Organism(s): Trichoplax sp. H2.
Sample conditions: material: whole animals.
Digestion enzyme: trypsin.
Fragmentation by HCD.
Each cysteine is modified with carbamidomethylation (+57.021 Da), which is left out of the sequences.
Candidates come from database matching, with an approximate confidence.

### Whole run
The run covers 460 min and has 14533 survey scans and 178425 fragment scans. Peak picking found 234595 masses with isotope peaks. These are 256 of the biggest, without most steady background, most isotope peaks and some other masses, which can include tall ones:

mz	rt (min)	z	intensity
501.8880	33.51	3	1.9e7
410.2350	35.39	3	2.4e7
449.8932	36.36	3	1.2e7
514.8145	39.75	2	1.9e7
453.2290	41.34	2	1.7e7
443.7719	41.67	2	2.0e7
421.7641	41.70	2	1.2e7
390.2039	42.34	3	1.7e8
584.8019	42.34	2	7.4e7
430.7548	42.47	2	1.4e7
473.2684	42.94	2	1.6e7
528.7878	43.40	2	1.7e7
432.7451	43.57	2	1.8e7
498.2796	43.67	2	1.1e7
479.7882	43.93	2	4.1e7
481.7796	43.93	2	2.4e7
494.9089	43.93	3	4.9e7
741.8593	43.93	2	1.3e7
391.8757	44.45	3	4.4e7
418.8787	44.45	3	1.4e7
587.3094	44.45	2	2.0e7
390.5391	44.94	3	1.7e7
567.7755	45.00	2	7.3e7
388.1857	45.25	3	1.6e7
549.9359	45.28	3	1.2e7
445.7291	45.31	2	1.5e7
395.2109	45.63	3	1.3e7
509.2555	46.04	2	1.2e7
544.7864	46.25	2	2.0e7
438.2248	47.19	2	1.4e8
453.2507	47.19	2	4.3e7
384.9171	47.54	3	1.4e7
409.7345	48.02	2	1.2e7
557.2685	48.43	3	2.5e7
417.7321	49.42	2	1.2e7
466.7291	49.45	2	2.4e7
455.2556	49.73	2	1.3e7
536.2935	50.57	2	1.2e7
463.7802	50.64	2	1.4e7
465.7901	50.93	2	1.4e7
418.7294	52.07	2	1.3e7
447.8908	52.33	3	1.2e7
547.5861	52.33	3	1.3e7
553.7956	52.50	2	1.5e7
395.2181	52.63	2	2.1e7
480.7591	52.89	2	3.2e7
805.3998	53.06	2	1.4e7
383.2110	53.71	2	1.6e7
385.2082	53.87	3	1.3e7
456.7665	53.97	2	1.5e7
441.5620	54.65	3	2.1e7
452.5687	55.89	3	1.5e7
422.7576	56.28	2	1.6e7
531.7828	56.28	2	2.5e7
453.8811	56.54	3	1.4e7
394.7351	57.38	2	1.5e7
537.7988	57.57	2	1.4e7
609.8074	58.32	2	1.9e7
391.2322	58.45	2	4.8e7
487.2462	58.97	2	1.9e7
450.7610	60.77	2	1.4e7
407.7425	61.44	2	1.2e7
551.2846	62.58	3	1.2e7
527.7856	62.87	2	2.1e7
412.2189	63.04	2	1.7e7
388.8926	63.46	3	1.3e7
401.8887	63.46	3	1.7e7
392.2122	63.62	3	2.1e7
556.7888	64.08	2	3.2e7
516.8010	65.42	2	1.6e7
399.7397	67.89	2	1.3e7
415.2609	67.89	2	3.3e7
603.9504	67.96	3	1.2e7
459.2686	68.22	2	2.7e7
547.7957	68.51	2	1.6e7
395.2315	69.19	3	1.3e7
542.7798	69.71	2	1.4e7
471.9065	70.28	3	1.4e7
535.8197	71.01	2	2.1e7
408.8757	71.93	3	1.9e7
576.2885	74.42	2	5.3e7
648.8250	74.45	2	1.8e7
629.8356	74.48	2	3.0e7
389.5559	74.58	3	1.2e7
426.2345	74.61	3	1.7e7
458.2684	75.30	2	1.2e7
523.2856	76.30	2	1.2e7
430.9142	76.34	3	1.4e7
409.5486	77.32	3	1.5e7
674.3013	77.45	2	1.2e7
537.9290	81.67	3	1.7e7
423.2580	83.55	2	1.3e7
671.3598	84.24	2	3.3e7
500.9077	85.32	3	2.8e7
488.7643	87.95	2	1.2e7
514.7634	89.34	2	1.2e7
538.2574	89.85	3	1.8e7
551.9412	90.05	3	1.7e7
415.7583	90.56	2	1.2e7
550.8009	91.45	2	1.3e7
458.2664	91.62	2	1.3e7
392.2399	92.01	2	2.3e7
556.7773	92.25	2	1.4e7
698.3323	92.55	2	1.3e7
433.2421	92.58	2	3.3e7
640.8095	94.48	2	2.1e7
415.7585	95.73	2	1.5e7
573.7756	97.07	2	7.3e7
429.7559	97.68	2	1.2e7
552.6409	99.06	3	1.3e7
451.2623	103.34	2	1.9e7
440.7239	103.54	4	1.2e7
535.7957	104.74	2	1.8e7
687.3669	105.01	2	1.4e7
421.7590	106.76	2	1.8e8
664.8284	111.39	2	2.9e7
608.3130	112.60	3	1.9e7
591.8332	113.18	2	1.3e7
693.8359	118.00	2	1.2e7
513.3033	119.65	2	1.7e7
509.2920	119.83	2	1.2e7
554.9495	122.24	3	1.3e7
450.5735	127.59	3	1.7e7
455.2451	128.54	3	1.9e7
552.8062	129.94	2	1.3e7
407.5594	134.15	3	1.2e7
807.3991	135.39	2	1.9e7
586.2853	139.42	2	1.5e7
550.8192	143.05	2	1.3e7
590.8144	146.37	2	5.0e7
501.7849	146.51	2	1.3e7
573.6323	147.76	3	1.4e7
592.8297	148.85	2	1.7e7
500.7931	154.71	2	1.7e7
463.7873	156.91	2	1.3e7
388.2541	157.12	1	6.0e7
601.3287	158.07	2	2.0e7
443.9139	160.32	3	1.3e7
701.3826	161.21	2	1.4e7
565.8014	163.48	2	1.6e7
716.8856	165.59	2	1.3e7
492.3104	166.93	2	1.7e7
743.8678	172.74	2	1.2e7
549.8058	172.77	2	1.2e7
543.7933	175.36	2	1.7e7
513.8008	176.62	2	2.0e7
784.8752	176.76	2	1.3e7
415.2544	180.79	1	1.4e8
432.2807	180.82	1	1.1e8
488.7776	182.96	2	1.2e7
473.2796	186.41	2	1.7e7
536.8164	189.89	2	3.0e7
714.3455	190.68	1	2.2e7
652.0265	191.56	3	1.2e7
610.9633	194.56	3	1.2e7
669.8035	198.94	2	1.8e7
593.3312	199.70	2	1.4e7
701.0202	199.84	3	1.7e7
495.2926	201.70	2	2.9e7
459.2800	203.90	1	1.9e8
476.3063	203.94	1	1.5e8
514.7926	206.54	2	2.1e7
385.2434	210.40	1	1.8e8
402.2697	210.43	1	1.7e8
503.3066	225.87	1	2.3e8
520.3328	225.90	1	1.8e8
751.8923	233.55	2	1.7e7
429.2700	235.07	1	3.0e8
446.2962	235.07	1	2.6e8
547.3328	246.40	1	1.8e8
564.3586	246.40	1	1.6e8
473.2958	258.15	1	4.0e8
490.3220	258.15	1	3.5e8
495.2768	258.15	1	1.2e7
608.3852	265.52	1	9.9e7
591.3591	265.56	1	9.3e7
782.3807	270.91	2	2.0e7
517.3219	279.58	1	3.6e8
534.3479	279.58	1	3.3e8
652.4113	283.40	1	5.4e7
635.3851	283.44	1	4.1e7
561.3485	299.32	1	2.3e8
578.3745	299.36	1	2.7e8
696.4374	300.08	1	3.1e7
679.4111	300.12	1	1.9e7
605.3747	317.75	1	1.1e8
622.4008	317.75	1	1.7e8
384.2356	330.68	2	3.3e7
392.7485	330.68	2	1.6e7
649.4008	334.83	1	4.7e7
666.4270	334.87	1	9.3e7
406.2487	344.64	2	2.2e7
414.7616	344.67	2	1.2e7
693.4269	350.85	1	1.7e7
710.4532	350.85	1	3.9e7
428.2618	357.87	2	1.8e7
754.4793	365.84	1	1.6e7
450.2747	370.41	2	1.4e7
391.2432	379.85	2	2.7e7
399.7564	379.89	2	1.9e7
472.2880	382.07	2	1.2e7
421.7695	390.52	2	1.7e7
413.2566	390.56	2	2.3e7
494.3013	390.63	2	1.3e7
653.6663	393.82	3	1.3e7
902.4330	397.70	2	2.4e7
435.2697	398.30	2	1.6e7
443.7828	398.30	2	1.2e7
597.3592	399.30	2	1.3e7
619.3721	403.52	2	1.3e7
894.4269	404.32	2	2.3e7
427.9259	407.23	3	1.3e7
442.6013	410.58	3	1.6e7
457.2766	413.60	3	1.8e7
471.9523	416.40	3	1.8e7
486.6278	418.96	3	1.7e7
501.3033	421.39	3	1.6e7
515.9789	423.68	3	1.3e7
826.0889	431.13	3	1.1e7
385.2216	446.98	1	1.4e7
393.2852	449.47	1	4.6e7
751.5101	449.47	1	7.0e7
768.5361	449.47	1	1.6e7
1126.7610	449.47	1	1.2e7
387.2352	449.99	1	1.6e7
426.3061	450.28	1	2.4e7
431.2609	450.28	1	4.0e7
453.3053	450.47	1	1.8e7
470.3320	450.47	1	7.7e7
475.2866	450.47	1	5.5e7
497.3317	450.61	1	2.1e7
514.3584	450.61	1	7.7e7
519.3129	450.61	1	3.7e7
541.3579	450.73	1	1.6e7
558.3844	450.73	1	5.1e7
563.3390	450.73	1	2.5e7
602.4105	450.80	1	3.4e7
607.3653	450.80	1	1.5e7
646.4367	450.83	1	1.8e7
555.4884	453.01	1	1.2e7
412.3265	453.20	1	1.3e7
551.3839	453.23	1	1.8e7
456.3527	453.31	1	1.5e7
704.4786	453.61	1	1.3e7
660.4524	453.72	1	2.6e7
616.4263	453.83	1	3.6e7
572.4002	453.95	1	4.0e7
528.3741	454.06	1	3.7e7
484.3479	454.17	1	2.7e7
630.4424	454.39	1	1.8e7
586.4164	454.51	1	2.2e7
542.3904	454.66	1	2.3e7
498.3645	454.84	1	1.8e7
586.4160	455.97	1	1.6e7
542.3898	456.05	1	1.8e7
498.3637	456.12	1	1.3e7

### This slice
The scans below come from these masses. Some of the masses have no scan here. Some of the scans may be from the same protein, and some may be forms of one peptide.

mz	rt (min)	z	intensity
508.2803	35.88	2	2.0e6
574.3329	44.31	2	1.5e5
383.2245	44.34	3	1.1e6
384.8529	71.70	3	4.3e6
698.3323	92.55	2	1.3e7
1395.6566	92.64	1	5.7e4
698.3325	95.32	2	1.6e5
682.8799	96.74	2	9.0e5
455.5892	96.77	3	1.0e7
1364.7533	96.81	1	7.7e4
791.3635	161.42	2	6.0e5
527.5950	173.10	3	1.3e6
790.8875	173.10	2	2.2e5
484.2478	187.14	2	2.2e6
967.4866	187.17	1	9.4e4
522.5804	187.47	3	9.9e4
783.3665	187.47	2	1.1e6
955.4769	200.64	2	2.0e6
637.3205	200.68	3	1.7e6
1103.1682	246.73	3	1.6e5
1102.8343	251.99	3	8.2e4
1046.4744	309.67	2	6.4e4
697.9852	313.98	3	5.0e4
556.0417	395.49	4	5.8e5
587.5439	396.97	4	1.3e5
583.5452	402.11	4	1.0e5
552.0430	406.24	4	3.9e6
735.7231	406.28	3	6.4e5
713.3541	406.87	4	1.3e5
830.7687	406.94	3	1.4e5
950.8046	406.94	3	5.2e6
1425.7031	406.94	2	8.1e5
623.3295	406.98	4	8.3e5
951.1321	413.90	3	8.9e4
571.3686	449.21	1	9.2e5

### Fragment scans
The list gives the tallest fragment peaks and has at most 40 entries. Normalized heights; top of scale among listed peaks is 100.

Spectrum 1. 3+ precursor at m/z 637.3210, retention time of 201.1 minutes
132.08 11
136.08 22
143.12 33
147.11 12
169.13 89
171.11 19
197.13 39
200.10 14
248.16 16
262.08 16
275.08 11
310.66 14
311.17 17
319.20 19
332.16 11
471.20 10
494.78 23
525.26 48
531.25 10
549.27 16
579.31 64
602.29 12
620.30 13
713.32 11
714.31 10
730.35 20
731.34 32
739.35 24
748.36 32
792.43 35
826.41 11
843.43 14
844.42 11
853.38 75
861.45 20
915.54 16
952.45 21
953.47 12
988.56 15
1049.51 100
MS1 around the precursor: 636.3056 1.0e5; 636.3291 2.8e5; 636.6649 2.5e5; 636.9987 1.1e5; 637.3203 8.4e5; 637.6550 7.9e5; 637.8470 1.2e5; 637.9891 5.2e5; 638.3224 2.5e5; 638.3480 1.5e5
Annotation: Y immonium (136.08); a2+ (143.12); y1+ (147.11); int. PV-CO (169.13); b2+ (171.11); int. PV (197.13); int. AQ (200.10); y2+ (248.16); int. NC (275.08); int. PVN (311.17); y3+ (319.20); int. PYA (332.16); int. PVNC (471.20); y9++ (525.26); b5-H2O+ (531.25); b5+ (549.27); y5+ (579.31); b6-H2O+ (602.29); b6+ (620.30); b7-H2O+ (730.35); b7-NH3+ (731.34); y6+ (739.35); b7+ (748.36); b8-H2O+ (843.43); b8-NH3+ (844.42); y7+ (853.38); b8+ (861.45); y8+ (952.45); y9+ (1049.51)
Putative IDs:
1) LGTNYAQLPVNCPYATK, near certain
Source protein: Catalase (TRIADDRAFT_63434, B3SC13, Trichoplax adhaerens)

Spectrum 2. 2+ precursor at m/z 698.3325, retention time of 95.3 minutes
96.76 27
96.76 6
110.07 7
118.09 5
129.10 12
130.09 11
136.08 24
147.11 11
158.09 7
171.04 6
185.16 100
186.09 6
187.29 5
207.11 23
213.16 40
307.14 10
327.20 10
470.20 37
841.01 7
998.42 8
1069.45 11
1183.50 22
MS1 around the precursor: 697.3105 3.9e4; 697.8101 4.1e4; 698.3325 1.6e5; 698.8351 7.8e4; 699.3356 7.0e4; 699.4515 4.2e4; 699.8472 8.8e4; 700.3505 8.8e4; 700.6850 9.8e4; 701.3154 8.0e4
Annotation: y1-H2O+ (129.10); y1-NH3+ (130.09); Y immonium (136.08); y1+ (147.11); int. NA-CO (158.09); a2+ (185.16); int. NA (186.09); b2+ (213.16); y2+ (307.14); b3+ (327.20); y3+ (470.20); y8+ (998.42); y9+ (1069.45); y10+ (1183.50)
Putative IDs:
1) LVNADNEAVYCK, near certain
Source protein: Catalase (TRIADDRAFT_63434, B3SC13, Trichoplax adhaerens)

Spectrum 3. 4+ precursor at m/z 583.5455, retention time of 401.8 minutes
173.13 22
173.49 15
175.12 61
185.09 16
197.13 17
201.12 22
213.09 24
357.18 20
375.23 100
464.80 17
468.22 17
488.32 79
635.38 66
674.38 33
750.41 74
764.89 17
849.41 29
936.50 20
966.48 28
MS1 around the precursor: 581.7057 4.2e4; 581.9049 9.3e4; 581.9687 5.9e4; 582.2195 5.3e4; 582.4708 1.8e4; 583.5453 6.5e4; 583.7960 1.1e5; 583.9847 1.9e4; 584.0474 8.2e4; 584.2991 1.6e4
Annotation: int. VT-CO (173.13); y1+ (175.12); int. DP-CO (185.09); int. VT (201.12); int. DP (213.09); y3+ (375.23); y4+ (488.32); y5+ (635.38); y6+ (750.41); y7+ (936.50)
Putative IDs:
1) NPVTHLKDPDMFWDFISLR, very likely
Source protein: Catalase (TRIADDRAFT_63434, B3SC13, Trichoplax adhaerens)

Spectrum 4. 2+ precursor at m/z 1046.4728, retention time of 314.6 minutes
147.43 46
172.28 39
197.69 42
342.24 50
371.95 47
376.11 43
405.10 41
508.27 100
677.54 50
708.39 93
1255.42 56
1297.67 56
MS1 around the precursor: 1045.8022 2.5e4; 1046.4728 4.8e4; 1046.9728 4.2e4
Annotation: y3+ (508.27); y5+ (708.39); y10+ (1297.67)
Putative IDs:
1) YNTADDDNFTQVTVFWR, toss-up
Source protein: Catalase (TRIADDRAFT_63434, B3SC13, Trichoplax adhaerens), if the peptide is right

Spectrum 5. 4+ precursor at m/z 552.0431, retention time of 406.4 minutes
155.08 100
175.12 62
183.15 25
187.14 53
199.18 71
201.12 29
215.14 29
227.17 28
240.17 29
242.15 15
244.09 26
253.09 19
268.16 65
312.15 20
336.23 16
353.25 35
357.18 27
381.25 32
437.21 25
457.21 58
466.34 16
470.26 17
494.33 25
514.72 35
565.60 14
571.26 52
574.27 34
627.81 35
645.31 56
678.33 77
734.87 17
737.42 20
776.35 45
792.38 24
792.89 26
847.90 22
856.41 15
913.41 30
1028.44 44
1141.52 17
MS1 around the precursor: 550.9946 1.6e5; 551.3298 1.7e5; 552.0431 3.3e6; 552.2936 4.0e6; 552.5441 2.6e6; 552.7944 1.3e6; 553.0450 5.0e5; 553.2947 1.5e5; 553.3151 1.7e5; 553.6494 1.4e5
Annotation: b2+ (155.08); y1+ (175.12); int. IT-CO (187.14); int. IL-CO (199.18); int. IT (215.14); int. IL (227.17); a3+ (240.17); int. LQ (242.15); int. QD (244.09); int. DH (253.09); b3+ (268.16); a4+ (353.25); int. LQD (357.18); b4+ (381.25); y3+ (437.21); y7++ (457.21); a5+ (466.34); int. LLQD (470.26); b5+ (494.33); y8++ (514.72); y9++ (571.26); y4+ (574.27); y10++ (627.81); y5+ (645.31); y11++ (678.33); y12++ (734.87); b7+ (737.42); y6+ (776.35); y13++ (792.38); y13++ 13C (792.89); y14-NH3++ (847.90); y14++ (856.41); y7+ (913.41); y8+ (1028.44); y9+ (1141.52)
Putative IDs:
1) GPILLQDITLIDHMAHFDR, near certain
Source protein: Catalase (TRIADDRAFT_63434, B3SC13, Trichoplax adhaerens)

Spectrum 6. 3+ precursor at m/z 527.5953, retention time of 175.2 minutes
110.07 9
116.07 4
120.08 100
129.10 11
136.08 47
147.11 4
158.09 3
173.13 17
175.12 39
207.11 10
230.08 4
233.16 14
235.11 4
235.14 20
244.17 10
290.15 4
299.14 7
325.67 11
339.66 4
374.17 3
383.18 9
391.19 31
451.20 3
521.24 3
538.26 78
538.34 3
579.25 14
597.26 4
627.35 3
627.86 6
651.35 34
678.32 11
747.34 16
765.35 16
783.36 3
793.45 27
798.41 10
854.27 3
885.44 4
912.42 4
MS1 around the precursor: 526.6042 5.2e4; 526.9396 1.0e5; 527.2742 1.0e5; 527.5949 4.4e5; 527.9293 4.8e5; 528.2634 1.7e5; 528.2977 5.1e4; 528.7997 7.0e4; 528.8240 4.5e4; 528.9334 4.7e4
Annotation: H immonium (110.07); F immonium (120.08); y1-NH3+ (158.09); y1+ (175.12); b4++ (235.11); y2+ (290.15); b5++ (299.14); b6-H2O++ (339.66); b7-H2O++ (383.18); y3+ (391.19); b4-H2O+ (451.20); y4+ (538.26); b5-H2O+ (579.25); b5+ (597.26); y5+ (651.35); b6-H2O+ (678.32); b7-H2O+ (765.35); b7+ (783.36); y6+ (798.41); y7+ (885.44); b8-H2O+ (912.42)
Putative IDs:
1) ETTHQVSFLFTDR, near certain
Source protein: Catalase (TRIADDRAFT_63434, B3SC13, Trichoplax adhaerens)

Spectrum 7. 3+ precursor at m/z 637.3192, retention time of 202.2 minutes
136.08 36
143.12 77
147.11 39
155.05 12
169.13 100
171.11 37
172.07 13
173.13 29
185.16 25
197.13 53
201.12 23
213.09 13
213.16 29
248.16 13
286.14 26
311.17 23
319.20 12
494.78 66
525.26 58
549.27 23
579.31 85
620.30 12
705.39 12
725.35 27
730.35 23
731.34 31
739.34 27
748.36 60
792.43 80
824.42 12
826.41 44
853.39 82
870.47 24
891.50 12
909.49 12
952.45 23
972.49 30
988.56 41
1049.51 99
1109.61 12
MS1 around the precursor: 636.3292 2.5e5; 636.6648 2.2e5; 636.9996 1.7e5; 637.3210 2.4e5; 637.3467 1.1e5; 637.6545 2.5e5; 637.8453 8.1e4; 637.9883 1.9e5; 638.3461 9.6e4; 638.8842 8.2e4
The same precursor as scan 1. Recurring here: that scan's y2+, y3+, y5+, y6+, y7+, y8+, y9+ and y9++.
Annotation: Y immonium (136.08); a2+ (143.12); y1+ (147.11); int. PV-CO (169.13); b2+ (171.11); int. PV (197.13); y2+ (248.16); int. PVN (311.17); y3+ (319.20); y9++ (525.26); b5+ (549.27); y5+ (579.31); b6+ (620.30); b7-H2O+ (730.35); b7-NH3+ (731.34); y6+ (739.34); b7+ (748.36); y7+ (853.39); y8+ (952.45); y9+ (1049.51)
Putative IDs:
1) LGTNYAQLPVNCPYATK, near certain
Source protein: Catalase (TRIADDRAFT_63434, B3SC13, Trichoplax adhaerens)
Likely interfering peptide: GIDPVSLNM(ox)LAK/2 at m/z 637.34, with b3+ (286.14); y6+ (705.39); y7+ (792.43); y8+ (891.50)

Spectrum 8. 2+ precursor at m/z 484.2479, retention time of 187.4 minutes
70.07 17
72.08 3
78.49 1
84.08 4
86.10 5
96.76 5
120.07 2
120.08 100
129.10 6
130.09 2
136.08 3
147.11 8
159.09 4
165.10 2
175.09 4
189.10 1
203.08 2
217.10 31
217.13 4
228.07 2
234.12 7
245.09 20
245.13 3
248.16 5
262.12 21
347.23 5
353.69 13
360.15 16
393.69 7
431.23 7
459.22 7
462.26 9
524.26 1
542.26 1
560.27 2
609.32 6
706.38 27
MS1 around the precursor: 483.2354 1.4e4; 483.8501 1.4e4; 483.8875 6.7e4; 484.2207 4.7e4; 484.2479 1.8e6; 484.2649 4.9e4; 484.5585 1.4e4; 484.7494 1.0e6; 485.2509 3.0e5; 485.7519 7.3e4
Annotation: P immonium (70.07); V immonium (72.08); K-NH3 immonium (84.08); F immonium (120.08); y1-H2O+ (129.10); y1-NH3+ (130.09); y1+ (147.11); int. PF-CO (217.13); a2+ (234.12); b2-NH3+ (245.09); int. PF (245.13); y2+ (248.16); b2+ (262.12); y3+ (347.23); y6++ (353.69); int. PFD (360.15); int. PFDV (459.22); y4+ (462.26); int. PFDVT (560.27); y5+ (609.32); y6+ (706.38)
Putative IDs:
1) FNPFDVTK, near certain
Source protein: Catalase (TRIADDRAFT_63434, B3SC13, Trichoplax adhaerens)

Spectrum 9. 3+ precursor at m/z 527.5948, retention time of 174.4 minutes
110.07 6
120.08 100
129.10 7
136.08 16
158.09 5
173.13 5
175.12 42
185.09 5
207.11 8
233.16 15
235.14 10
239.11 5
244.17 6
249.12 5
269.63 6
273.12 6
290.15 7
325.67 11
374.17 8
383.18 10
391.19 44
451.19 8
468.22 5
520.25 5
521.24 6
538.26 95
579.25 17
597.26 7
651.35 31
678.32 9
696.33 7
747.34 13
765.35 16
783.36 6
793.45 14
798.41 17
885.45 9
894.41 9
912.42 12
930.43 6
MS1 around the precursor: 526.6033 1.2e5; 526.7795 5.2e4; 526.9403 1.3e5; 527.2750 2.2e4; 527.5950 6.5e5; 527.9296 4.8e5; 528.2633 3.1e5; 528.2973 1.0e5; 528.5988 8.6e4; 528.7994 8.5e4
The same precursor as scan 6. Recurring here: that scan's b7+, y1+, y2+, y3+, y4+, y5+, y6+ and y7+.
Annotation: H immonium (110.07); F immonium (120.08); y1-NH3+ (158.09); y1+ (175.12); int. TH (239.11); int. FT (249.12); y4++ (269.63); y2-NH3+ (273.12); y2+ (290.15); b7-H2O++ (383.18); y3+ (391.19); b4-H2O+ (451.19); int. TTHQ (468.22); y4-H2O+ (520.25); y4-NH3+ (521.24); y4+ (538.26); b5-H2O+ (579.25); b5+ (597.26); y5+ (651.35); b6-H2O+ (678.32); b6+ (696.33); b7-H2O+ (765.35); b7+ (783.36); y6+ (798.41); y7+ (885.45); b8-H2O+ (912.42); b8+ (930.43)
Putative IDs:
1) ETTHQVSFLFTDR, near certain
Source protein: Catalase (TRIADDRAFT_63434, B3SC13, Trichoplax adhaerens)

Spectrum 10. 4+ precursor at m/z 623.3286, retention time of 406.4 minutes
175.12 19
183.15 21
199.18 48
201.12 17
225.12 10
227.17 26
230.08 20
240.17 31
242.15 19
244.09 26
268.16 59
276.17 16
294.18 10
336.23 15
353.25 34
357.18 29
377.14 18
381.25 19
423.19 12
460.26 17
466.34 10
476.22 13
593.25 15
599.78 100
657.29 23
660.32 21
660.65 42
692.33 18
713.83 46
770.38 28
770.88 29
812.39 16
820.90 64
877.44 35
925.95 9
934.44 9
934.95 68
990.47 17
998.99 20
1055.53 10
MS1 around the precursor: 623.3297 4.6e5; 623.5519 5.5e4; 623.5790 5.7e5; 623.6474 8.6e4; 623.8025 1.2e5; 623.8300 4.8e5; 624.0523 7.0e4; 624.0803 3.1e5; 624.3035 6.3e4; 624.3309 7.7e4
Against scan 5, this peptide measures about 285.14 Da heavier. The peaks in common include that scan's b3+, b4+ and y1+. Moved by the same mass, divided by the ion's charge: that scan's y7++ to 599.78 (y9++ here), y8++ to 657.29 (y10++ here), y9++ to 713.83 (y11++ here), y10++ to 770.38 (y12++ here), y11++ to 820.90 (y13++ here).
Annotation: y1+ (175.12); int. IL-CO (199.18); int. IL (227.17); a3+ (240.17); int. LQ (242.15); int. QD (244.09); b3+ (268.16); a4+ (353.25); int. LQD (357.18); b4+ (381.25); y3+ (460.26); y11+++ (476.22); y9++ (599.78); y10++ (657.29); y11++ (713.83); y12++ (770.38); y12++ 13C (770.88); y13-NH3++ (812.39); y13++ (820.90); y14++ (877.44); y15-H2O++ (925.95); y15++ (934.95); y16-NH3++ (990.47); y16++ (998.99); y17++ (1055.53)
Putative IDs:
1) GPILLQDITLIDHMAHFDRER, near certain
Source protein: Catalase (TRIADDRAFT_63434, B3SC13, Trichoplax adhaerens)

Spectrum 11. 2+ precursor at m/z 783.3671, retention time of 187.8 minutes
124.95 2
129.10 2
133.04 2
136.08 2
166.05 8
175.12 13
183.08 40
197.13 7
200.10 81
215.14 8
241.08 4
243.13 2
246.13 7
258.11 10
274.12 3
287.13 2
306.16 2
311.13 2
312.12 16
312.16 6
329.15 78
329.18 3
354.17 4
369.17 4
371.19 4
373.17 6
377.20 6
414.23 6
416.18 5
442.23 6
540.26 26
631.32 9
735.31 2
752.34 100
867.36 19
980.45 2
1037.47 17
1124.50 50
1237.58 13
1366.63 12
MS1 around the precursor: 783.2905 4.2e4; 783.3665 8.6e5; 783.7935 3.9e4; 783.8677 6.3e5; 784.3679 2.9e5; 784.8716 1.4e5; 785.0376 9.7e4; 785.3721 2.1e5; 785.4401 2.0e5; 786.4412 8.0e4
Annotation: Y immonium (136.08); y1+ (175.12); b2-NH3+ (183.08); b2+ (200.10); int. EI-CO (215.14); int. EI (243.13); int. QE (258.11); y2+ (306.16); b3-H2O+ (311.13); b3-NH3+ (312.12); b3+ (329.15); int. QEI (371.19); int. SGLD (373.17); y3+ (377.20); a4+ (414.23); b4+ (442.23); y4+ (540.26); y6-NH3+ (735.31); y6+ (752.34); y7+ (867.36); y8+ (980.45); y9+ (1037.47); y10+ (1124.50); y11+ (1237.58); y12+ (1366.63)
Putative IDs:
1) AQEISGLDPDYAMR, near certain
Source protein: Catalase (TRIADDRAFT_63434, B3SC13, Trichoplax adhaerens)

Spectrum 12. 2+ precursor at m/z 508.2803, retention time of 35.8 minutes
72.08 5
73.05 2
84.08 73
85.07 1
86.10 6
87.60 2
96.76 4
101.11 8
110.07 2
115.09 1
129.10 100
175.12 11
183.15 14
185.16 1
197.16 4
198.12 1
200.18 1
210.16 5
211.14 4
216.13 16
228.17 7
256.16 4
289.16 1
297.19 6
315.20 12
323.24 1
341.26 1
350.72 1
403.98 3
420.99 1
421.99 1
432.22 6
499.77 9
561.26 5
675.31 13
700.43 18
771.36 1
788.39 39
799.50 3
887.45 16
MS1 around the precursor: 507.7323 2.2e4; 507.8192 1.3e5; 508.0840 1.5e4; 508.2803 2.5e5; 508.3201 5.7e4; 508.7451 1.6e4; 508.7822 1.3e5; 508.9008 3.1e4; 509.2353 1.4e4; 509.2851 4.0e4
Annotation: V immonium (72.08); K-NH3 immonium (84.08); L/I immonium (86.10); a1+ (101.11); y1+ (175.12); a2+ (200.18); b2-H2O+ (210.16); b2-NH3+ (211.14); b2+ (228.17); b3-H2O+ (323.24); b3+ (341.26); y3+ (432.22); p-NH3++ (499.77); y4+ (561.26); y5+ (675.31); y6-NH3+ (771.36); y6+ (788.39); y7+ (887.45)
Putative IDs:
1) KVLNEQER, near certain
Source protein: Catalase (TRIADDRAFT_63434, B3SC13, Trichoplax adhaerens)

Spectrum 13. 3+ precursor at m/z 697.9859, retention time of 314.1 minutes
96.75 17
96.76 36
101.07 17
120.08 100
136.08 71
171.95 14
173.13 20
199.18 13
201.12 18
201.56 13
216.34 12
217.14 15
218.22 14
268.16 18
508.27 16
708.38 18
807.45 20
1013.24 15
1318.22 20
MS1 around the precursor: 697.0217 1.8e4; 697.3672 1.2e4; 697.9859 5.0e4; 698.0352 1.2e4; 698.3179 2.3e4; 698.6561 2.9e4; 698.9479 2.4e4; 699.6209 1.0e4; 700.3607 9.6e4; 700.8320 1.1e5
Annotation: Q immonium (101.07); F immonium (120.08); Y immonium (136.08); int. VT-CO (173.13); int. VT (201.12); y3+ (508.27); y5+ (708.38); y6+ (807.45)
Putative IDs:
1) YNTADDDNFTQVTVFWR, toss-up
Source protein: Catalase (TRIADDRAFT_63434, B3SC13, Trichoplax adhaerens), if the peptide is right

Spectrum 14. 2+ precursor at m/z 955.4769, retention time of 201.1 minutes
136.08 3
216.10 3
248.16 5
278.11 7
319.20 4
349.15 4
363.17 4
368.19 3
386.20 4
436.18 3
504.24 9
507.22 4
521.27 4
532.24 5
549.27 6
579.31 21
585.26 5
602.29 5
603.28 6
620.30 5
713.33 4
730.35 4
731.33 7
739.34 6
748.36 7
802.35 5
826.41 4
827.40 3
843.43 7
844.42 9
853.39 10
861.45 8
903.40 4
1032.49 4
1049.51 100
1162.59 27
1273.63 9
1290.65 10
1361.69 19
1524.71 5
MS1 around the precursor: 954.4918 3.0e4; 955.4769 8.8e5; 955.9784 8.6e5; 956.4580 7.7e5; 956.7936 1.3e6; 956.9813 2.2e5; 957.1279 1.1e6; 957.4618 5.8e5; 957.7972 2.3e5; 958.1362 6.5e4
Same neutral mass as scan 1, in a different charge state and at about the same time. Shared peaks include scan 1's b7+, b8+, y2+, y3+, y5+, y6+, y7+ and y9+.
Annotation: Y immonium (136.08); int. TN (216.10); y2+ (248.16); int. NY (278.11); y3+ (319.20); int. NYA (349.15); int. YAQ (363.17); b4-H2O+ (368.19); b4+ (386.20); int. GTNY (436.18); a5+ (521.27); b5-NH3+ (532.24); b5+ (549.27); y5+ (579.31); b6-H2O+ (602.29); b6-NH3+ (603.28); b6+ (620.30); b7-H2O+ (730.35); b7-NH3+ (731.33); y6+ (739.34); b7+ (748.36); b8-H2O+ (843.43); b8-NH3+ (844.42); y7+ (853.39); b8+ (861.45); y9+ (1049.51); y10+ (1162.59); y11-NH3+ (1273.63); y11+ (1290.65); y12+ (1361.69)
Putative IDs:
1) LGTNYAQLPVNCPYATK, near certain
Source protein: Catalase (TRIADDRAFT_63434, B3SC13, Trichoplax adhaerens)

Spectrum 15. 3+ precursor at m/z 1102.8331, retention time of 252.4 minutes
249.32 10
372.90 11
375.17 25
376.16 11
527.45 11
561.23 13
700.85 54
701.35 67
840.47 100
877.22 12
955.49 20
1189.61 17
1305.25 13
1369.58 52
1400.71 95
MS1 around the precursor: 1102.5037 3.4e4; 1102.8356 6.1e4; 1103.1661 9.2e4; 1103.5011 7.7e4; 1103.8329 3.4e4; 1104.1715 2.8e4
Annotation: int. PNY (375.17); int. PNSFN(deam) (561.23); y13++ (700.85); y13++ 13C (701.35); y8+ (840.47); y9+ (955.49); y11+ (1189.61); b13+ (1369.58); y13+ (1400.71)
Putative IDs:
1) DGPQTFNDNHSGVPNYYPNSFN(deam)GPIANVNR, toss-up
Source protein: Catalase (TRIADDRAFT_63434, B3SC13, Trichoplax adhaerens), if the peptide is right

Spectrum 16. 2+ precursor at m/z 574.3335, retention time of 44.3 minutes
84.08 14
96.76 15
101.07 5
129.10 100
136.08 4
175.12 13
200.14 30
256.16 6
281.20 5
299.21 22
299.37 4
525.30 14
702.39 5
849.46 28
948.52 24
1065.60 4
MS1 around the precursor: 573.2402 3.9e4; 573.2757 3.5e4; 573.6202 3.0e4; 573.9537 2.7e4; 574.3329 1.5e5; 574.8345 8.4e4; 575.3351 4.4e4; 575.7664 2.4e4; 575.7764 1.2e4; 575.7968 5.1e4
Annotation: K-NH3 immonium (84.08); y1+ (175.12); b2+ (200.14); b3-H2O+ (281.20); b3+ (299.21); y6+ (702.39); y7+ (849.46); y8+ (948.52)
Putative IDs:
1) AKVFENVGKR, very likely
Source protein: Catalase (TRIADDRAFT_63434, B3SC13, Trichoplax adhaerens)

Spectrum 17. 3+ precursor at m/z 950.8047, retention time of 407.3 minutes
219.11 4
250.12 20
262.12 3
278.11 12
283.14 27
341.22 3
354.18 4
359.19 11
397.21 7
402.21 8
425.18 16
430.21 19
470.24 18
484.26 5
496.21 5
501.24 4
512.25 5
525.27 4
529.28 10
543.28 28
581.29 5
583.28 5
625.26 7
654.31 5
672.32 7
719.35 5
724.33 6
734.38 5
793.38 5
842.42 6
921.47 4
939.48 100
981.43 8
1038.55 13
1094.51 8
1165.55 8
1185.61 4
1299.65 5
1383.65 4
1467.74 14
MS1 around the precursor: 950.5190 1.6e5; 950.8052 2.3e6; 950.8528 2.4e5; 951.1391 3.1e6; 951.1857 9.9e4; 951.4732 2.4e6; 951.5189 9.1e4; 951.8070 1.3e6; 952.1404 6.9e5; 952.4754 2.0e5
Annotation: int. FA (219.11); a2+ (250.12); int. NF (262.12); b2+ (278.11); int. PAN (283.14); int. APAN (354.18); y3+ (359.19); b3+ (425.18); int. PANF (430.21); y9++ (470.24); b4+ (496.21); y5-H2O+ (525.27); int. PANFV (529.28); y5+ (543.28); int. PGIEPS (581.29); b5+ (625.26); y6-H2O+ (654.31); y6+ (672.32); b6+ (724.33); y14++ (734.38); y8+ (842.42); y9-H2O+ (921.47); y9+ (939.48); b8+ (981.43); y10+ (1038.55); b9+ (1094.51); b10+ (1165.55); y11+ (1185.61); y12+ (1299.65); b12+ (1383.65); y14+ (1467.74)
Putative IDs:
1) NYFAEVEQIAFAPANFVPGIEPSPDK, near certain
Source protein: Catalase (TRIADDRAFT_63434, B3SC13, Trichoplax adhaerens)

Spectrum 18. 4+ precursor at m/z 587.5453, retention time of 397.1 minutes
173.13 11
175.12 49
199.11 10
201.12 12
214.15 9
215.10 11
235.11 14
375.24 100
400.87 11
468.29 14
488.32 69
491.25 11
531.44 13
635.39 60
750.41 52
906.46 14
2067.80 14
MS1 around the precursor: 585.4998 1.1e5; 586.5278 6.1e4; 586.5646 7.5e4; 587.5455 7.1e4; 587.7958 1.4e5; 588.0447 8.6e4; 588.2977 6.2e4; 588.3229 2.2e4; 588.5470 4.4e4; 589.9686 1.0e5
Relative to scan 3, the neutral mass is about 16.00 Da heavier. Shared peaks include scan 3's y1+, y3+, y4+, y5+ and y6+.
Annotation: int. VT-CO (173.13); y1+ (175.12); int. VT (201.12); y3+ (375.24); y4+ (488.32); y5+ (635.39); y6+ (750.41)
Putative IDs:
1) NPVTHLKDPDM(ox)FWDFISLR, very likely
Source protein: Catalase (TRIADDRAFT_63434, B3SC13, Trichoplax adhaerens)

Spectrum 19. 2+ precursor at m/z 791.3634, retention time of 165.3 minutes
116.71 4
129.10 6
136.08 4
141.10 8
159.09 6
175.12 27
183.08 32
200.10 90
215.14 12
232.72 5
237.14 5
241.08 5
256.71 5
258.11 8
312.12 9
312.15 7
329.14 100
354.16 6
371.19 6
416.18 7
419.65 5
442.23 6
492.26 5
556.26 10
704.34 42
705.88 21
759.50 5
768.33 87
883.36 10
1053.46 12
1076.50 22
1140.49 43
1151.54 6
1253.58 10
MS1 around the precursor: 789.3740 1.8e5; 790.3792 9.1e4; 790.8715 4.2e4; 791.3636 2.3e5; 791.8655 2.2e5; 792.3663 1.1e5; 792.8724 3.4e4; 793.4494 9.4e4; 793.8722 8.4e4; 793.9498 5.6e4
Against scan 11, this peptide measures about 15.99 Da heavier. Recurring here: scan 11's b2+, b3+, b4+ and y1+. Shifted by that mass: that scan's y4+ to 556.26, y6+ to 768.33, y7+ to 883.36, y9+ to 1053.46, y10+ to 1140.49.
Annotation: Y immonium (136.08); y1+ (175.12); b2-NH3+ (183.08); b2+ (200.10); int. QE (258.11); b3-NH3+ (312.12); b3+ (329.14); int. QEI (371.19); b4+ (442.23); y4+ (556.26); y6+ (768.33); y7+ (883.36); y9+ (1053.46); y10-CH4SO+ (1076.50); y10+ (1140.49); y11+ (1253.58)
Putative IDs:
1) AQEISGLDPDYAM(ox)R, near certain
Source protein: Catalase (TRIADDRAFT_63434, B3SC13, Trichoplax adhaerens)

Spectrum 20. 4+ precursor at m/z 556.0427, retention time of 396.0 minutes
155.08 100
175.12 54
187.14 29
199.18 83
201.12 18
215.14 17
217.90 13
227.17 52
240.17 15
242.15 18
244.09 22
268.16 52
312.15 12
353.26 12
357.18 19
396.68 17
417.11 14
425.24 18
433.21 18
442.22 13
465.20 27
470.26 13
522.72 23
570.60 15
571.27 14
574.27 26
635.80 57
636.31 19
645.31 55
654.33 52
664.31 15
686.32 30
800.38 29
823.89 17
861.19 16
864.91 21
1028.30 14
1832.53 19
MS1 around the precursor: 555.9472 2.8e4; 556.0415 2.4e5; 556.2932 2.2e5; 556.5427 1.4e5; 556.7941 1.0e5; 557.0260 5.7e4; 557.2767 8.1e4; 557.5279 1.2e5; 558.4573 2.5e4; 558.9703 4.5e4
Compared with scan 5, the neutral mass is about 16.00 Da heavier. Recurring here: scan 5's b2+, b3+, y1+, y4+ and y5+. Moved by the same mass, divided by the ion's charge: that scan's y7++ to 465.20, y8++ to 522.72, y10++ to 635.80, y11++ to 686.32, y13++ to 800.38.
Annotation: b2+ (155.08); y1+ (175.12); int. IT-CO (187.14); int. IL-CO (199.18); int. IT (215.14); int. IL (227.17); a3+ (240.17); int. LQ (242.15); int. QD (244.09); b3+ (268.16); int. LQD (357.18); y6++ (396.68); y7-CH4SO++ (433.21); y7++ (465.20); int. LLQD (470.26); y8++ (522.72); y4+ (574.27); y10++ (635.80); y5+ (645.31); y11-CH4SO++ (654.33); y11++ (686.32); y13++ (800.38)
Putative IDs:
1) GPILLQDITLIDHM(ox)AHFDR, near certain
Source protein: Catalase (TRIADDRAFT_63434, B3SC13, Trichoplax adhaerens)

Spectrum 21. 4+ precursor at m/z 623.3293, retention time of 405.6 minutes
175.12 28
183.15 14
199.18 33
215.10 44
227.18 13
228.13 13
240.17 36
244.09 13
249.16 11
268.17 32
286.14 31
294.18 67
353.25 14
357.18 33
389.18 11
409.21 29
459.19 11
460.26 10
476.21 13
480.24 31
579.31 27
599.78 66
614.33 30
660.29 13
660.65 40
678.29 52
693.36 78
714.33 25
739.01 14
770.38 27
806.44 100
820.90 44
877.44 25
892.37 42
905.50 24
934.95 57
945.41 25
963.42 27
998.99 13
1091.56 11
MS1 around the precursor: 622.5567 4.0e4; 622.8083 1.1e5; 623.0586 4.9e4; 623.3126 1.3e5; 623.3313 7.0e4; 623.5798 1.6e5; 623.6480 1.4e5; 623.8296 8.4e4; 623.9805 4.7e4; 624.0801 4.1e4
Same precursor as scan 10. The peaks in common include that scan's y1+, y3+, y9++, y12++, y13++, y14++, y15++ and y16++.
Annotation: y1+ (175.12); a3+ (240.17); b3+ (268.17); int. LQD (357.18); y3+ (460.26); y9++ (599.78); y12++ (770.38); y13++ (820.90); y14++ (877.44); y15++ (934.95); y16++ (998.99)
Putative IDs:
1) GPILLQDITLIDHMAHFDRER, very likely
Source protein: Catalase (TRIADDRAFT_63434, B3SC13, Trichoplax adhaerens)
Likely interfering peptide: QFAEMAVDAVLNVADFK/3 at m/z 623.31, with y2+ (294.18); y3+ (409.21); b4+ (476.21); y4+ (480.24); y5+ (579.31); b6+ (678.29); y6+ (693.36); y7+ (806.44); y8+ (905.50); b9+ (963.42); y10+ (1091.56)

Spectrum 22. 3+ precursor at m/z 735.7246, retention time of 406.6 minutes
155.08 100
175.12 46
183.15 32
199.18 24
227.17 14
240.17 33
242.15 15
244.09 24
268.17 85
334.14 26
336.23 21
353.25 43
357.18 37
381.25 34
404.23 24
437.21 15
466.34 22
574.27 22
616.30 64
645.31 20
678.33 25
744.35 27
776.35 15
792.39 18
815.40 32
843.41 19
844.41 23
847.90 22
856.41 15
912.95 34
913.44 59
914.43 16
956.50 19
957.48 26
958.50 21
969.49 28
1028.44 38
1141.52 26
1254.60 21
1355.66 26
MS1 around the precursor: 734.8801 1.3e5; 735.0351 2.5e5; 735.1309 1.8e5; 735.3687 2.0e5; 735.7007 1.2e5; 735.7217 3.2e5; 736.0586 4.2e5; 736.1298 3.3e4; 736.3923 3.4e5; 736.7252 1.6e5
Same neutral mass as scan 5, in a different charge state and at about the same time. The peaks in common include scan 5's y4+, y5+, y6+, y8+, y9+, y11++, y13++ and y14++.
Annotation: b2+ (155.08); y1+ (175.12); int. IL-CO (199.18); int. IL (227.17); a3+ (240.17); int. LQ (242.15); int. QD (244.09); b3+ (268.17); a4+ (353.25); int. LQD (357.18); b4+ (381.25); y3+ (437.21); y4+ (574.27); y5+ (645.31); y11++ (678.33); y6+ (776.35); y13++ (792.39); y14-NH3++ (847.90); y14++ (856.41); y15++ (912.95); b17++ (958.50); y16++ (969.49); y8+ (1028.44); y9+ (1141.52); y10+ (1254.60); y11+ (1355.66)
Putative IDs:
1) GPILLQDITLIDHMAHFDR, near certain
Source protein: Catalase (TRIADDRAFT_63434, B3SC13, Trichoplax adhaerens)

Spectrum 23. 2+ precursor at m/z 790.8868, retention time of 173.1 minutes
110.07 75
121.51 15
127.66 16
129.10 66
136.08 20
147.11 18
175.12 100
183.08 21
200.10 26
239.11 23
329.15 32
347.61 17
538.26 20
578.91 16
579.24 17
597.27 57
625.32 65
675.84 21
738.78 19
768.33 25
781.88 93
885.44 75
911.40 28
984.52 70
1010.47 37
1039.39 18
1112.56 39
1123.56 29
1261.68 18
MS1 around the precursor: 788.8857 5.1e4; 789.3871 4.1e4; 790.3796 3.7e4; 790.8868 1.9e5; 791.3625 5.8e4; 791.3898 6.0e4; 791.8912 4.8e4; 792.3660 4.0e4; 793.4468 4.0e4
Same neutral mass as scan 9, at another charge. The peaks in common include that scan's b5+, y1+, y4+ and y7+.
Annotation: H immonium (110.07); y1+ (175.12); int. TH (239.11); y4+ (538.26); b5-H2O+ (579.24); b5+ (597.27); y10++ (625.32); y11++ (675.84); p-H2O++ (781.88); y7+ (885.44); y8+ (984.52); y9+ (1112.56)
Putative IDs:
1) ETTHQVSFLFTDR, near certain
Source protein: Catalase (TRIADDRAFT_63434, B3SC13, Trichoplax adhaerens)

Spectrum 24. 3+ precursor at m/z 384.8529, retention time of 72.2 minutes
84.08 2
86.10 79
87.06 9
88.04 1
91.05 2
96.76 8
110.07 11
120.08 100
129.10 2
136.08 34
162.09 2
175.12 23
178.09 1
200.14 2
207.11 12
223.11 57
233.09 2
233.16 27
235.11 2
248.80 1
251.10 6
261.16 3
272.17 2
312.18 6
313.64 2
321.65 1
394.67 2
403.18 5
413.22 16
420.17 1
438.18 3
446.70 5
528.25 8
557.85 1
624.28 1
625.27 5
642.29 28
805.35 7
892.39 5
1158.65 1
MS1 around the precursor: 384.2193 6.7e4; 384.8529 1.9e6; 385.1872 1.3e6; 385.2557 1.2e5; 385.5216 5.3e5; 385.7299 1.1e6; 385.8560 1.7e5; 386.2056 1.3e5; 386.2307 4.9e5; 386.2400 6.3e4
Annotation: L/I immonium (86.10); N immonium (87.06); D immonium (88.04); H immonium (110.07); F immonium (120.08); Y immonium (136.08); y1+ (175.12); y3++ (207.11); int. SY-CO (223.11); int. SY-H2O (233.09); a2+ (233.16); int. FS (235.11); int. SY (251.10); b2+ (261.16); y2+ (312.18); y5++ (321.65); y6-NH3++ (394.67); y6++ (403.18); y3+ (413.22); y7-NH3++ (438.18); y7++ (446.70); y4+ (528.25); y5-H2O+ (624.28); y5-NH3+ (625.27); y5+ (642.29); y6+ (805.35); y7+ (892.39)
Putative IDs:
1) LFSYNDTHR, near certain
Source protein: Catalase (TRIADDRAFT_63434, B3SC13, Trichoplax adhaerens)

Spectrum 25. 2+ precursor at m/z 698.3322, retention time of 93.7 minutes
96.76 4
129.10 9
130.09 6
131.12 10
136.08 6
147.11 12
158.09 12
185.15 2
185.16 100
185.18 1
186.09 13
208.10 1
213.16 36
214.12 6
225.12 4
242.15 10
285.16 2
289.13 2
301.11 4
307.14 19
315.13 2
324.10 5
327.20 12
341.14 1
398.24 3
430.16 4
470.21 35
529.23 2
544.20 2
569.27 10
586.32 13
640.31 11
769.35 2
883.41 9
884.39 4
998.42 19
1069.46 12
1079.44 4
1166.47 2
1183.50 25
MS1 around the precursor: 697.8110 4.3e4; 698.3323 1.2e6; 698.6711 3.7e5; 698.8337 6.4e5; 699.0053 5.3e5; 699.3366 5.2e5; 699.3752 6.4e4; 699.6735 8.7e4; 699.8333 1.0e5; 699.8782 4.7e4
Same precursor as scan 2, but 2 min earlier. Shared peaks include that scan's b2+, b3+, y1+, y2+, y3+, y8+, y9+ and y10+.
Annotation: y1-H2O+ (129.10); y1-NH3+ (130.09); Y immonium (136.08); y1+ (147.11); int. NA-CO (158.09); a2+ (185.16); int. NA (186.09); b2+ (213.16); int. VN (214.12); int. VNA (285.16); y2-H2O+ (289.13); int. NAD (301.11); y2+ (307.14); int. NEA (315.13); int. YC (324.10); b3+ (327.20); b4+ (398.24); int. ADNE (430.16); y3+ (470.21); y4+ (569.27); y5+ (640.31); y8+ (998.42); y9+ (1069.46); y10-NH3+ (1166.47); y10+ (1183.50)
Putative IDs:
1) LVNADNEAVYCK, near certain
Source protein: Catalase (TRIADDRAFT_63434, B3SC13, Trichoplax adhaerens)

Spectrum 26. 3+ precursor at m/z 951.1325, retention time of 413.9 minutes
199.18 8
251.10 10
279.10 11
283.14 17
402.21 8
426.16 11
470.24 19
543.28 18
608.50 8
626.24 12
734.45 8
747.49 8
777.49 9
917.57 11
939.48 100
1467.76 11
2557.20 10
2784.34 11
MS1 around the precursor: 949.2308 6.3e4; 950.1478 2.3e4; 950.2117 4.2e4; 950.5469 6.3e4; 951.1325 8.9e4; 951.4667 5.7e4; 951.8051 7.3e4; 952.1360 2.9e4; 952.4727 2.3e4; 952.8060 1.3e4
Relative to scan 17, the neutral mass is about 0.98 Da heavier. The peaks in common include that scan's y5+, y9+ and y9++. Shifted by that mass: scan 17's b2+ to 279.10, b3+ to 426.16, b5+ to 626.24.
Annotation: a2+ (251.10); b2+ (279.10); int. PAN (283.14); b3+ (426.16); y9++ (470.24); y5+ (543.28); b5+ (626.24); y9+ (939.48)
Putative IDs:
1) N(deam)YFAEVEQIAFAPANFVPGIEPSPDK, toss-up
Source protein: Catalase (TRIADDRAFT_63434, B3SC13, Trichoplax adhaerens), if the peptide is right

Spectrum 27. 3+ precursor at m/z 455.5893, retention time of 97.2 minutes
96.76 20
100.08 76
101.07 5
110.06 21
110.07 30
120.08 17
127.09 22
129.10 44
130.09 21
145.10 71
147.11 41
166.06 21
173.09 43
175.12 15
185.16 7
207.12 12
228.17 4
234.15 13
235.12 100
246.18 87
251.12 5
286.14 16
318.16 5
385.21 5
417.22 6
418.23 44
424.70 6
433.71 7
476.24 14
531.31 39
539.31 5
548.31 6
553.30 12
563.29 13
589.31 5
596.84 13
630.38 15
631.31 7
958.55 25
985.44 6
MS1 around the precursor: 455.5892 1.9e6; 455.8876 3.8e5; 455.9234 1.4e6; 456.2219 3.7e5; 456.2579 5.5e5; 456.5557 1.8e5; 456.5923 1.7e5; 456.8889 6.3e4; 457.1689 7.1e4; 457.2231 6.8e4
Annotation: Q immonium (101.07); H immonium (110.07); y1-H2O+ (129.10); y1-NH3+ (130.09); a2+ (145.10); y1+ (147.11); b2+ (173.09); int. PH-CO (207.12); y2-H2O+ (228.17); int. PH (235.12); y2+ (246.18); int. IGD (286.14); int. VIGD (385.21); y4+ (418.23); y5+ (531.31); y10-H2O++ (539.31); y10++ (548.31); int. PHTVQ (563.29); b6-H2O+ (589.31); y11++ (596.84); y6+ (630.38); y9+ (958.55)
Putative IDs:
1) ATPHTVQVIGDVK, near certain
Source protein: Catalase (TRIADDRAFT_63434, B3SC13, Trichoplax adhaerens)

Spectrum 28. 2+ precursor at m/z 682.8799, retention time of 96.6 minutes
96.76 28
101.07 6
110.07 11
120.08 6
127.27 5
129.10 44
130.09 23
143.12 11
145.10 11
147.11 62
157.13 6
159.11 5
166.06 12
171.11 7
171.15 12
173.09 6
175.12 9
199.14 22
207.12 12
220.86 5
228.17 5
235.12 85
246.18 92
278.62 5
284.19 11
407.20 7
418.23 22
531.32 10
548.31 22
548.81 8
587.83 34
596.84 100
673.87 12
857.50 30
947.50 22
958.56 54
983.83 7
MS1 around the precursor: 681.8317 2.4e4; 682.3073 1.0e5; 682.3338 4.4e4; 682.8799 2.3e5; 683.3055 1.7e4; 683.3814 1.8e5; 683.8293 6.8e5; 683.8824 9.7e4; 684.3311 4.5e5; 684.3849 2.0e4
Same neutral mass as scan 27, at another charge. Recurring here: scan 27's b2+, y1+, y2+, y4+, y5+, y9+, y10++ and y11++.
Annotation: Q immonium (101.07); H immonium (110.07); y1-H2O+ (129.10); y1-NH3+ (130.09); int. IG-CO (143.12); a2+ (145.10); y1+ (147.11); int. IG (171.11); b2+ (173.09); int. PH-CO (207.12); y2-H2O+ (228.17); int. PH (235.12); y2+ (246.18); b4+ (407.20); y4+ (418.23); y5+ (531.32); y10++ (548.31); y11-H2O++ (587.83); y11++ (596.84); p-H2O++ (673.87); y8+ (857.50); y9+ (958.56)
Putative IDs:
1) ATPHTVQVIGDVK, near certain
Source protein: Catalase (TRIADDRAFT_63434, B3SC13, Trichoplax adhaerens)

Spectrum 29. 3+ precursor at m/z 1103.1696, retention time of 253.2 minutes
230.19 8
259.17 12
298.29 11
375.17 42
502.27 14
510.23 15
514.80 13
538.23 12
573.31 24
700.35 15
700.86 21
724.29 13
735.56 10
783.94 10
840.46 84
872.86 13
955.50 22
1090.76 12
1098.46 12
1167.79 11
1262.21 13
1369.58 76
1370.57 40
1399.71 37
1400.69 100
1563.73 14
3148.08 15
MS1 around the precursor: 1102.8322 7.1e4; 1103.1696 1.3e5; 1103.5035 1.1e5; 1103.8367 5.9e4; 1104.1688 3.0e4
Annotation: int. PNY (375.17); y4+ (502.27); int. PNYY (538.23); y5+ (573.31); y13++ (700.86); y8+ (840.46); y9+ (955.50); b13+ (1369.58); y13+ (1400.69); y14+ (1563.73)
Putative IDs:
1) DGPQTFNDNHSGVPNYYPNSFN(deam)GPIANVNR isolated at M+1, toss-up
Source protein: Catalase (TRIADDRAFT_63434, B3SC13, Trichoplax adhaerens), if the peptide is right

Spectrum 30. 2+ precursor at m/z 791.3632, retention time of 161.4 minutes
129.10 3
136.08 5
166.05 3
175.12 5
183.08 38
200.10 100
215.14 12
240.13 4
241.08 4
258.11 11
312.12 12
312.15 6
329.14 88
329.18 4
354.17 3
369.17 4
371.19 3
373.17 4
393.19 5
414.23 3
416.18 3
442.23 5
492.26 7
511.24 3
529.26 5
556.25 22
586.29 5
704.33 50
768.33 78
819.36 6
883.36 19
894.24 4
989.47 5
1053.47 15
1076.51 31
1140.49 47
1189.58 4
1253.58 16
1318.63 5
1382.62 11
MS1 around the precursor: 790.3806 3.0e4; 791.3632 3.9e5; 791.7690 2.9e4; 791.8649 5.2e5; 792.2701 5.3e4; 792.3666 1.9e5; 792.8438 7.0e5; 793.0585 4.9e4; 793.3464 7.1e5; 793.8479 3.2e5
The same precursor as scan 19, but 4 min earlier. Shared peaks include scan 19's b4+, y1+, y4+, y6+, y7+, y9+, y10+ and y11+.
Annotation: Y immonium (136.08); y1+ (175.12); b2-NH3+ (183.08); b2+ (200.10); int. QE (258.11); b3-NH3+ (312.12); b3+ (329.14); int. QEI (371.19); int. SGLD (373.17); y3+ (393.19); a4+ (414.23); b4+ (442.23); y4-CH4SO+ (492.26); b5+ (529.26); y4+ (556.25); b6+ (586.29); y6-CH4SO+ (704.33); y6+ (768.33); y7-CH4SO+ (819.36); y7+ (883.36); y9-CH4SO+ (989.47); y9+ (1053.47); y10-CH4SO+ (1076.51); y10+ (1140.49); y11-CH4SO+ (1189.58); y11+ (1253.58); y12-CH4SO+ (1318.63); y12+ (1382.62)
Putative IDs:
1) AQEISGLDPDYAM(ox)R, near certain
Source protein: Catalase (TRIADDRAFT_63434, B3SC13, Trichoplax adhaerens)

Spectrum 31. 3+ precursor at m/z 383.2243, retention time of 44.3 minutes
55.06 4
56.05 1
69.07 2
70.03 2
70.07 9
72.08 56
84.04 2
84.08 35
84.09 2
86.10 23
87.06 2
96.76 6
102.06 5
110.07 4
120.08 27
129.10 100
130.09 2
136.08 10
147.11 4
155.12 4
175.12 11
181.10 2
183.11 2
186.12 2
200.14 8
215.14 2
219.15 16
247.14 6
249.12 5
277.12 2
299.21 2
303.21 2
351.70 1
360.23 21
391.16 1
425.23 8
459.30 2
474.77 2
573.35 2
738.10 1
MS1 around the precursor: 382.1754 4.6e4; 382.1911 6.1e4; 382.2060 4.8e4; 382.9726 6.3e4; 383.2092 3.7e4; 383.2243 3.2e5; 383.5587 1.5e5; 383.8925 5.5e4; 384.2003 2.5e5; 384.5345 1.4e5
Same neutral mass as scan 16, at another charge and at about the same time. Recurring here: scan 16's b2+, b3+ and y1+.
Annotation: V immonium (72.08); E-H2O immonium (84.04); K-NH3 immonium (84.08); N immonium (87.06); E immonium (102.06); F immonium (120.08); y1+ (175.12); b2-NH3+ (183.11); b2+ (200.14); b3+ (299.21); y2+ (303.21); y6++ (351.70); y3+ (360.23); int. FEN (391.16); y7++ (425.23); y4+ (459.30); y8++ (474.77); y5+ (573.35)
Putative IDs:
1) AKVFENVGKR, near certain
Source protein: Catalase (TRIADDRAFT_63434, B3SC13, Trichoplax adhaerens)

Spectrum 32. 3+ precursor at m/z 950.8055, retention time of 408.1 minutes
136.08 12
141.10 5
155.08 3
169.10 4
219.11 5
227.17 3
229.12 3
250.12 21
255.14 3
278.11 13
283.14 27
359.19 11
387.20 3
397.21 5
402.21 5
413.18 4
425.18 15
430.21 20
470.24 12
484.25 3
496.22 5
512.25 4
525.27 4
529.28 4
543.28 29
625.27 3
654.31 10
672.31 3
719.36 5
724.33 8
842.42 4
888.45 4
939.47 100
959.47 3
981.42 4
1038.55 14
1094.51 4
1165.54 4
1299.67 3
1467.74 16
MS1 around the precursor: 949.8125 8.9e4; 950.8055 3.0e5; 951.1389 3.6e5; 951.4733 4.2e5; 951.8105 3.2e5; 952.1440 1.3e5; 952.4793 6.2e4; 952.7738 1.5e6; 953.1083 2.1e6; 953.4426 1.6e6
The same precursor as scan 17. The peaks in common include scan 17's y3+, y5+, y6+, y8+, y9+, y9++, y10+ and y14+.
Annotation: Y immonium (136.08); int. AP-CO (141.10); int. PG (155.08); int. AP (169.10); int. FA (219.11); int. EV (229.12); a2+ (250.12); b2+ (278.11); int. PAN (283.14); y3+ (359.19); int. AFAP (387.20); int. PGIE (397.21); b3+ (425.18); int. PANF (430.21); y9++ (470.24); b4+ (496.22); y5-H2O+ (525.27); int. PANFV (529.28); y5+ (543.28); b5+ (625.27); y6-H2O+ (654.31); y6+ (672.31); b6+ (724.33); y8+ (842.42); y9+ (939.47); b8+ (981.42); y10+ (1038.55); b9+ (1094.51); b10+ (1165.54); y14+ (1467.74)
Putative IDs:
1) NYFAEVEQIAFAPANFVPGIEPSPDK, near certain
Source protein: Catalase (TRIADDRAFT_63434, B3SC13, Trichoplax adhaerens)

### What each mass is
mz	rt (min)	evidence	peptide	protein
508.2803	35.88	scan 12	KVLNEQER	Catalase (B3SC13)
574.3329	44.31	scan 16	AKVFENVGKR	Catalase (B3SC13)
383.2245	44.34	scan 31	AKVFENVGKR	Catalase (B3SC13)
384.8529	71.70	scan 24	LFSYNDTHR	Catalase (B3SC13)
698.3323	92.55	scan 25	LVNADNEAVYCK	Catalase (B3SC13)
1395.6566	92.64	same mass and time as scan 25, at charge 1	LVNADNEAVYCK	Catalase (B3SC13)
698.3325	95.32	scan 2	LVNADNEAVYCK	Catalase (B3SC13)
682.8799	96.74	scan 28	ATPHTVQVIGDVK	Catalase (B3SC13)
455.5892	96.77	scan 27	ATPHTVQVIGDVK	Catalase (B3SC13)
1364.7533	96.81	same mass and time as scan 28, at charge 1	ATPHTVQVIGDVK	Catalase (B3SC13)
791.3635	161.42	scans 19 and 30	AQEISGLDPDYAM(ox)R	Catalase (B3SC13)
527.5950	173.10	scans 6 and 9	ETTHQVSFLFTDR	Catalase (B3SC13)
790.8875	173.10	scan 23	ETTHQVSFLFTDR	Catalase (B3SC13)
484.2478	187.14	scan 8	FNPFDVTK	Catalase (B3SC13)
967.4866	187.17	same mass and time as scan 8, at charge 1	FNPFDVTK	Catalase (B3SC13)
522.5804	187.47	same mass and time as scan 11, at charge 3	AQEISGLDPDYAMR	Catalase (B3SC13)
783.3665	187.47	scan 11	AQEISGLDPDYAMR	Catalase (B3SC13)
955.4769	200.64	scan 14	LGTNYAQLPVNCPYATK	Catalase (B3SC13)
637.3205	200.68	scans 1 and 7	LGTNYAQLPVNCPYATK	Catalase (B3SC13)
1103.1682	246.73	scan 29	DGPQTFNDNHSGVPNYYPNSFN(deam)GPIANVNR isolated at M+1 (uncertain)	Catalase (B3SC13), if the peptide is right
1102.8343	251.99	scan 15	DGPQTFNDNHSGVPNYYPNSFN(deam)GPIANVNR (uncertain)	Catalase (B3SC13), if the peptide is right
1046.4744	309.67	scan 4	YNTADDDNFTQVTVFWR (uncertain)	Catalase (B3SC13), if the peptide is right
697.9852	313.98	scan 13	YNTADDDNFTQVTVFWR (uncertain)	Catalase (B3SC13), if the peptide is right
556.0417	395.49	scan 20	GPILLQDITLIDHM(ox)AHFDR	Catalase (B3SC13)
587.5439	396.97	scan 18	NPVTHLKDPDM(ox)FWDFISLR	Catalase (B3SC13)
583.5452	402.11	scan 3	NPVTHLKDPDMFWDFISLR	Catalase (B3SC13)
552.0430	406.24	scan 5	GPILLQDITLIDHMAHFDR	Catalase (B3SC13)
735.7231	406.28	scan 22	GPILLQDITLIDHMAHFDR	Catalase (B3SC13)
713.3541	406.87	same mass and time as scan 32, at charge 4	NYFAEVEQIAFAPANFVPGIEPSPDK	Catalase (B3SC13)
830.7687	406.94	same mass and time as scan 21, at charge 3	GPILLQDITLIDHMAHFDRER	Catalase (B3SC13)
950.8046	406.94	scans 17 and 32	NYFAEVEQIAFAPANFVPGIEPSPDK	Catalase (B3SC13)
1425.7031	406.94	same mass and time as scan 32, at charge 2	NYFAEVEQIAFAPANFVPGIEPSPDK	Catalase (B3SC13)
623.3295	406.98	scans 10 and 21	GPILLQDITLIDHMAHFDRER	Catalase (B3SC13)
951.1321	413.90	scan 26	N(deam)YFAEVEQIAFAPANFVPGIEPSPDK (uncertain)	Catalase (B3SC13), if the peptide is right
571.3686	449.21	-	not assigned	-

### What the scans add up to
- Scans 1, 2, 3, 5, 6, 7, 8, 9, 10, 11, 12, 14, 16, 17, 18, 19, 20, 21, 22, 23, 24, 25, 27, 28, 30, 31 and 32: 13 peptides of Catalase (TRIADDRAFT_63434, B3SC13, Trichoplax adhaerens). These scans cover residues 46-66, 95-104, 169-187, 189-201, 220-231, 248-261, 292-299, 322-347, 353-361, 364-380, 417-429 and 448-455 of its 506 residues. Scans 4, 13, 15, 26 and 29 may belong here too.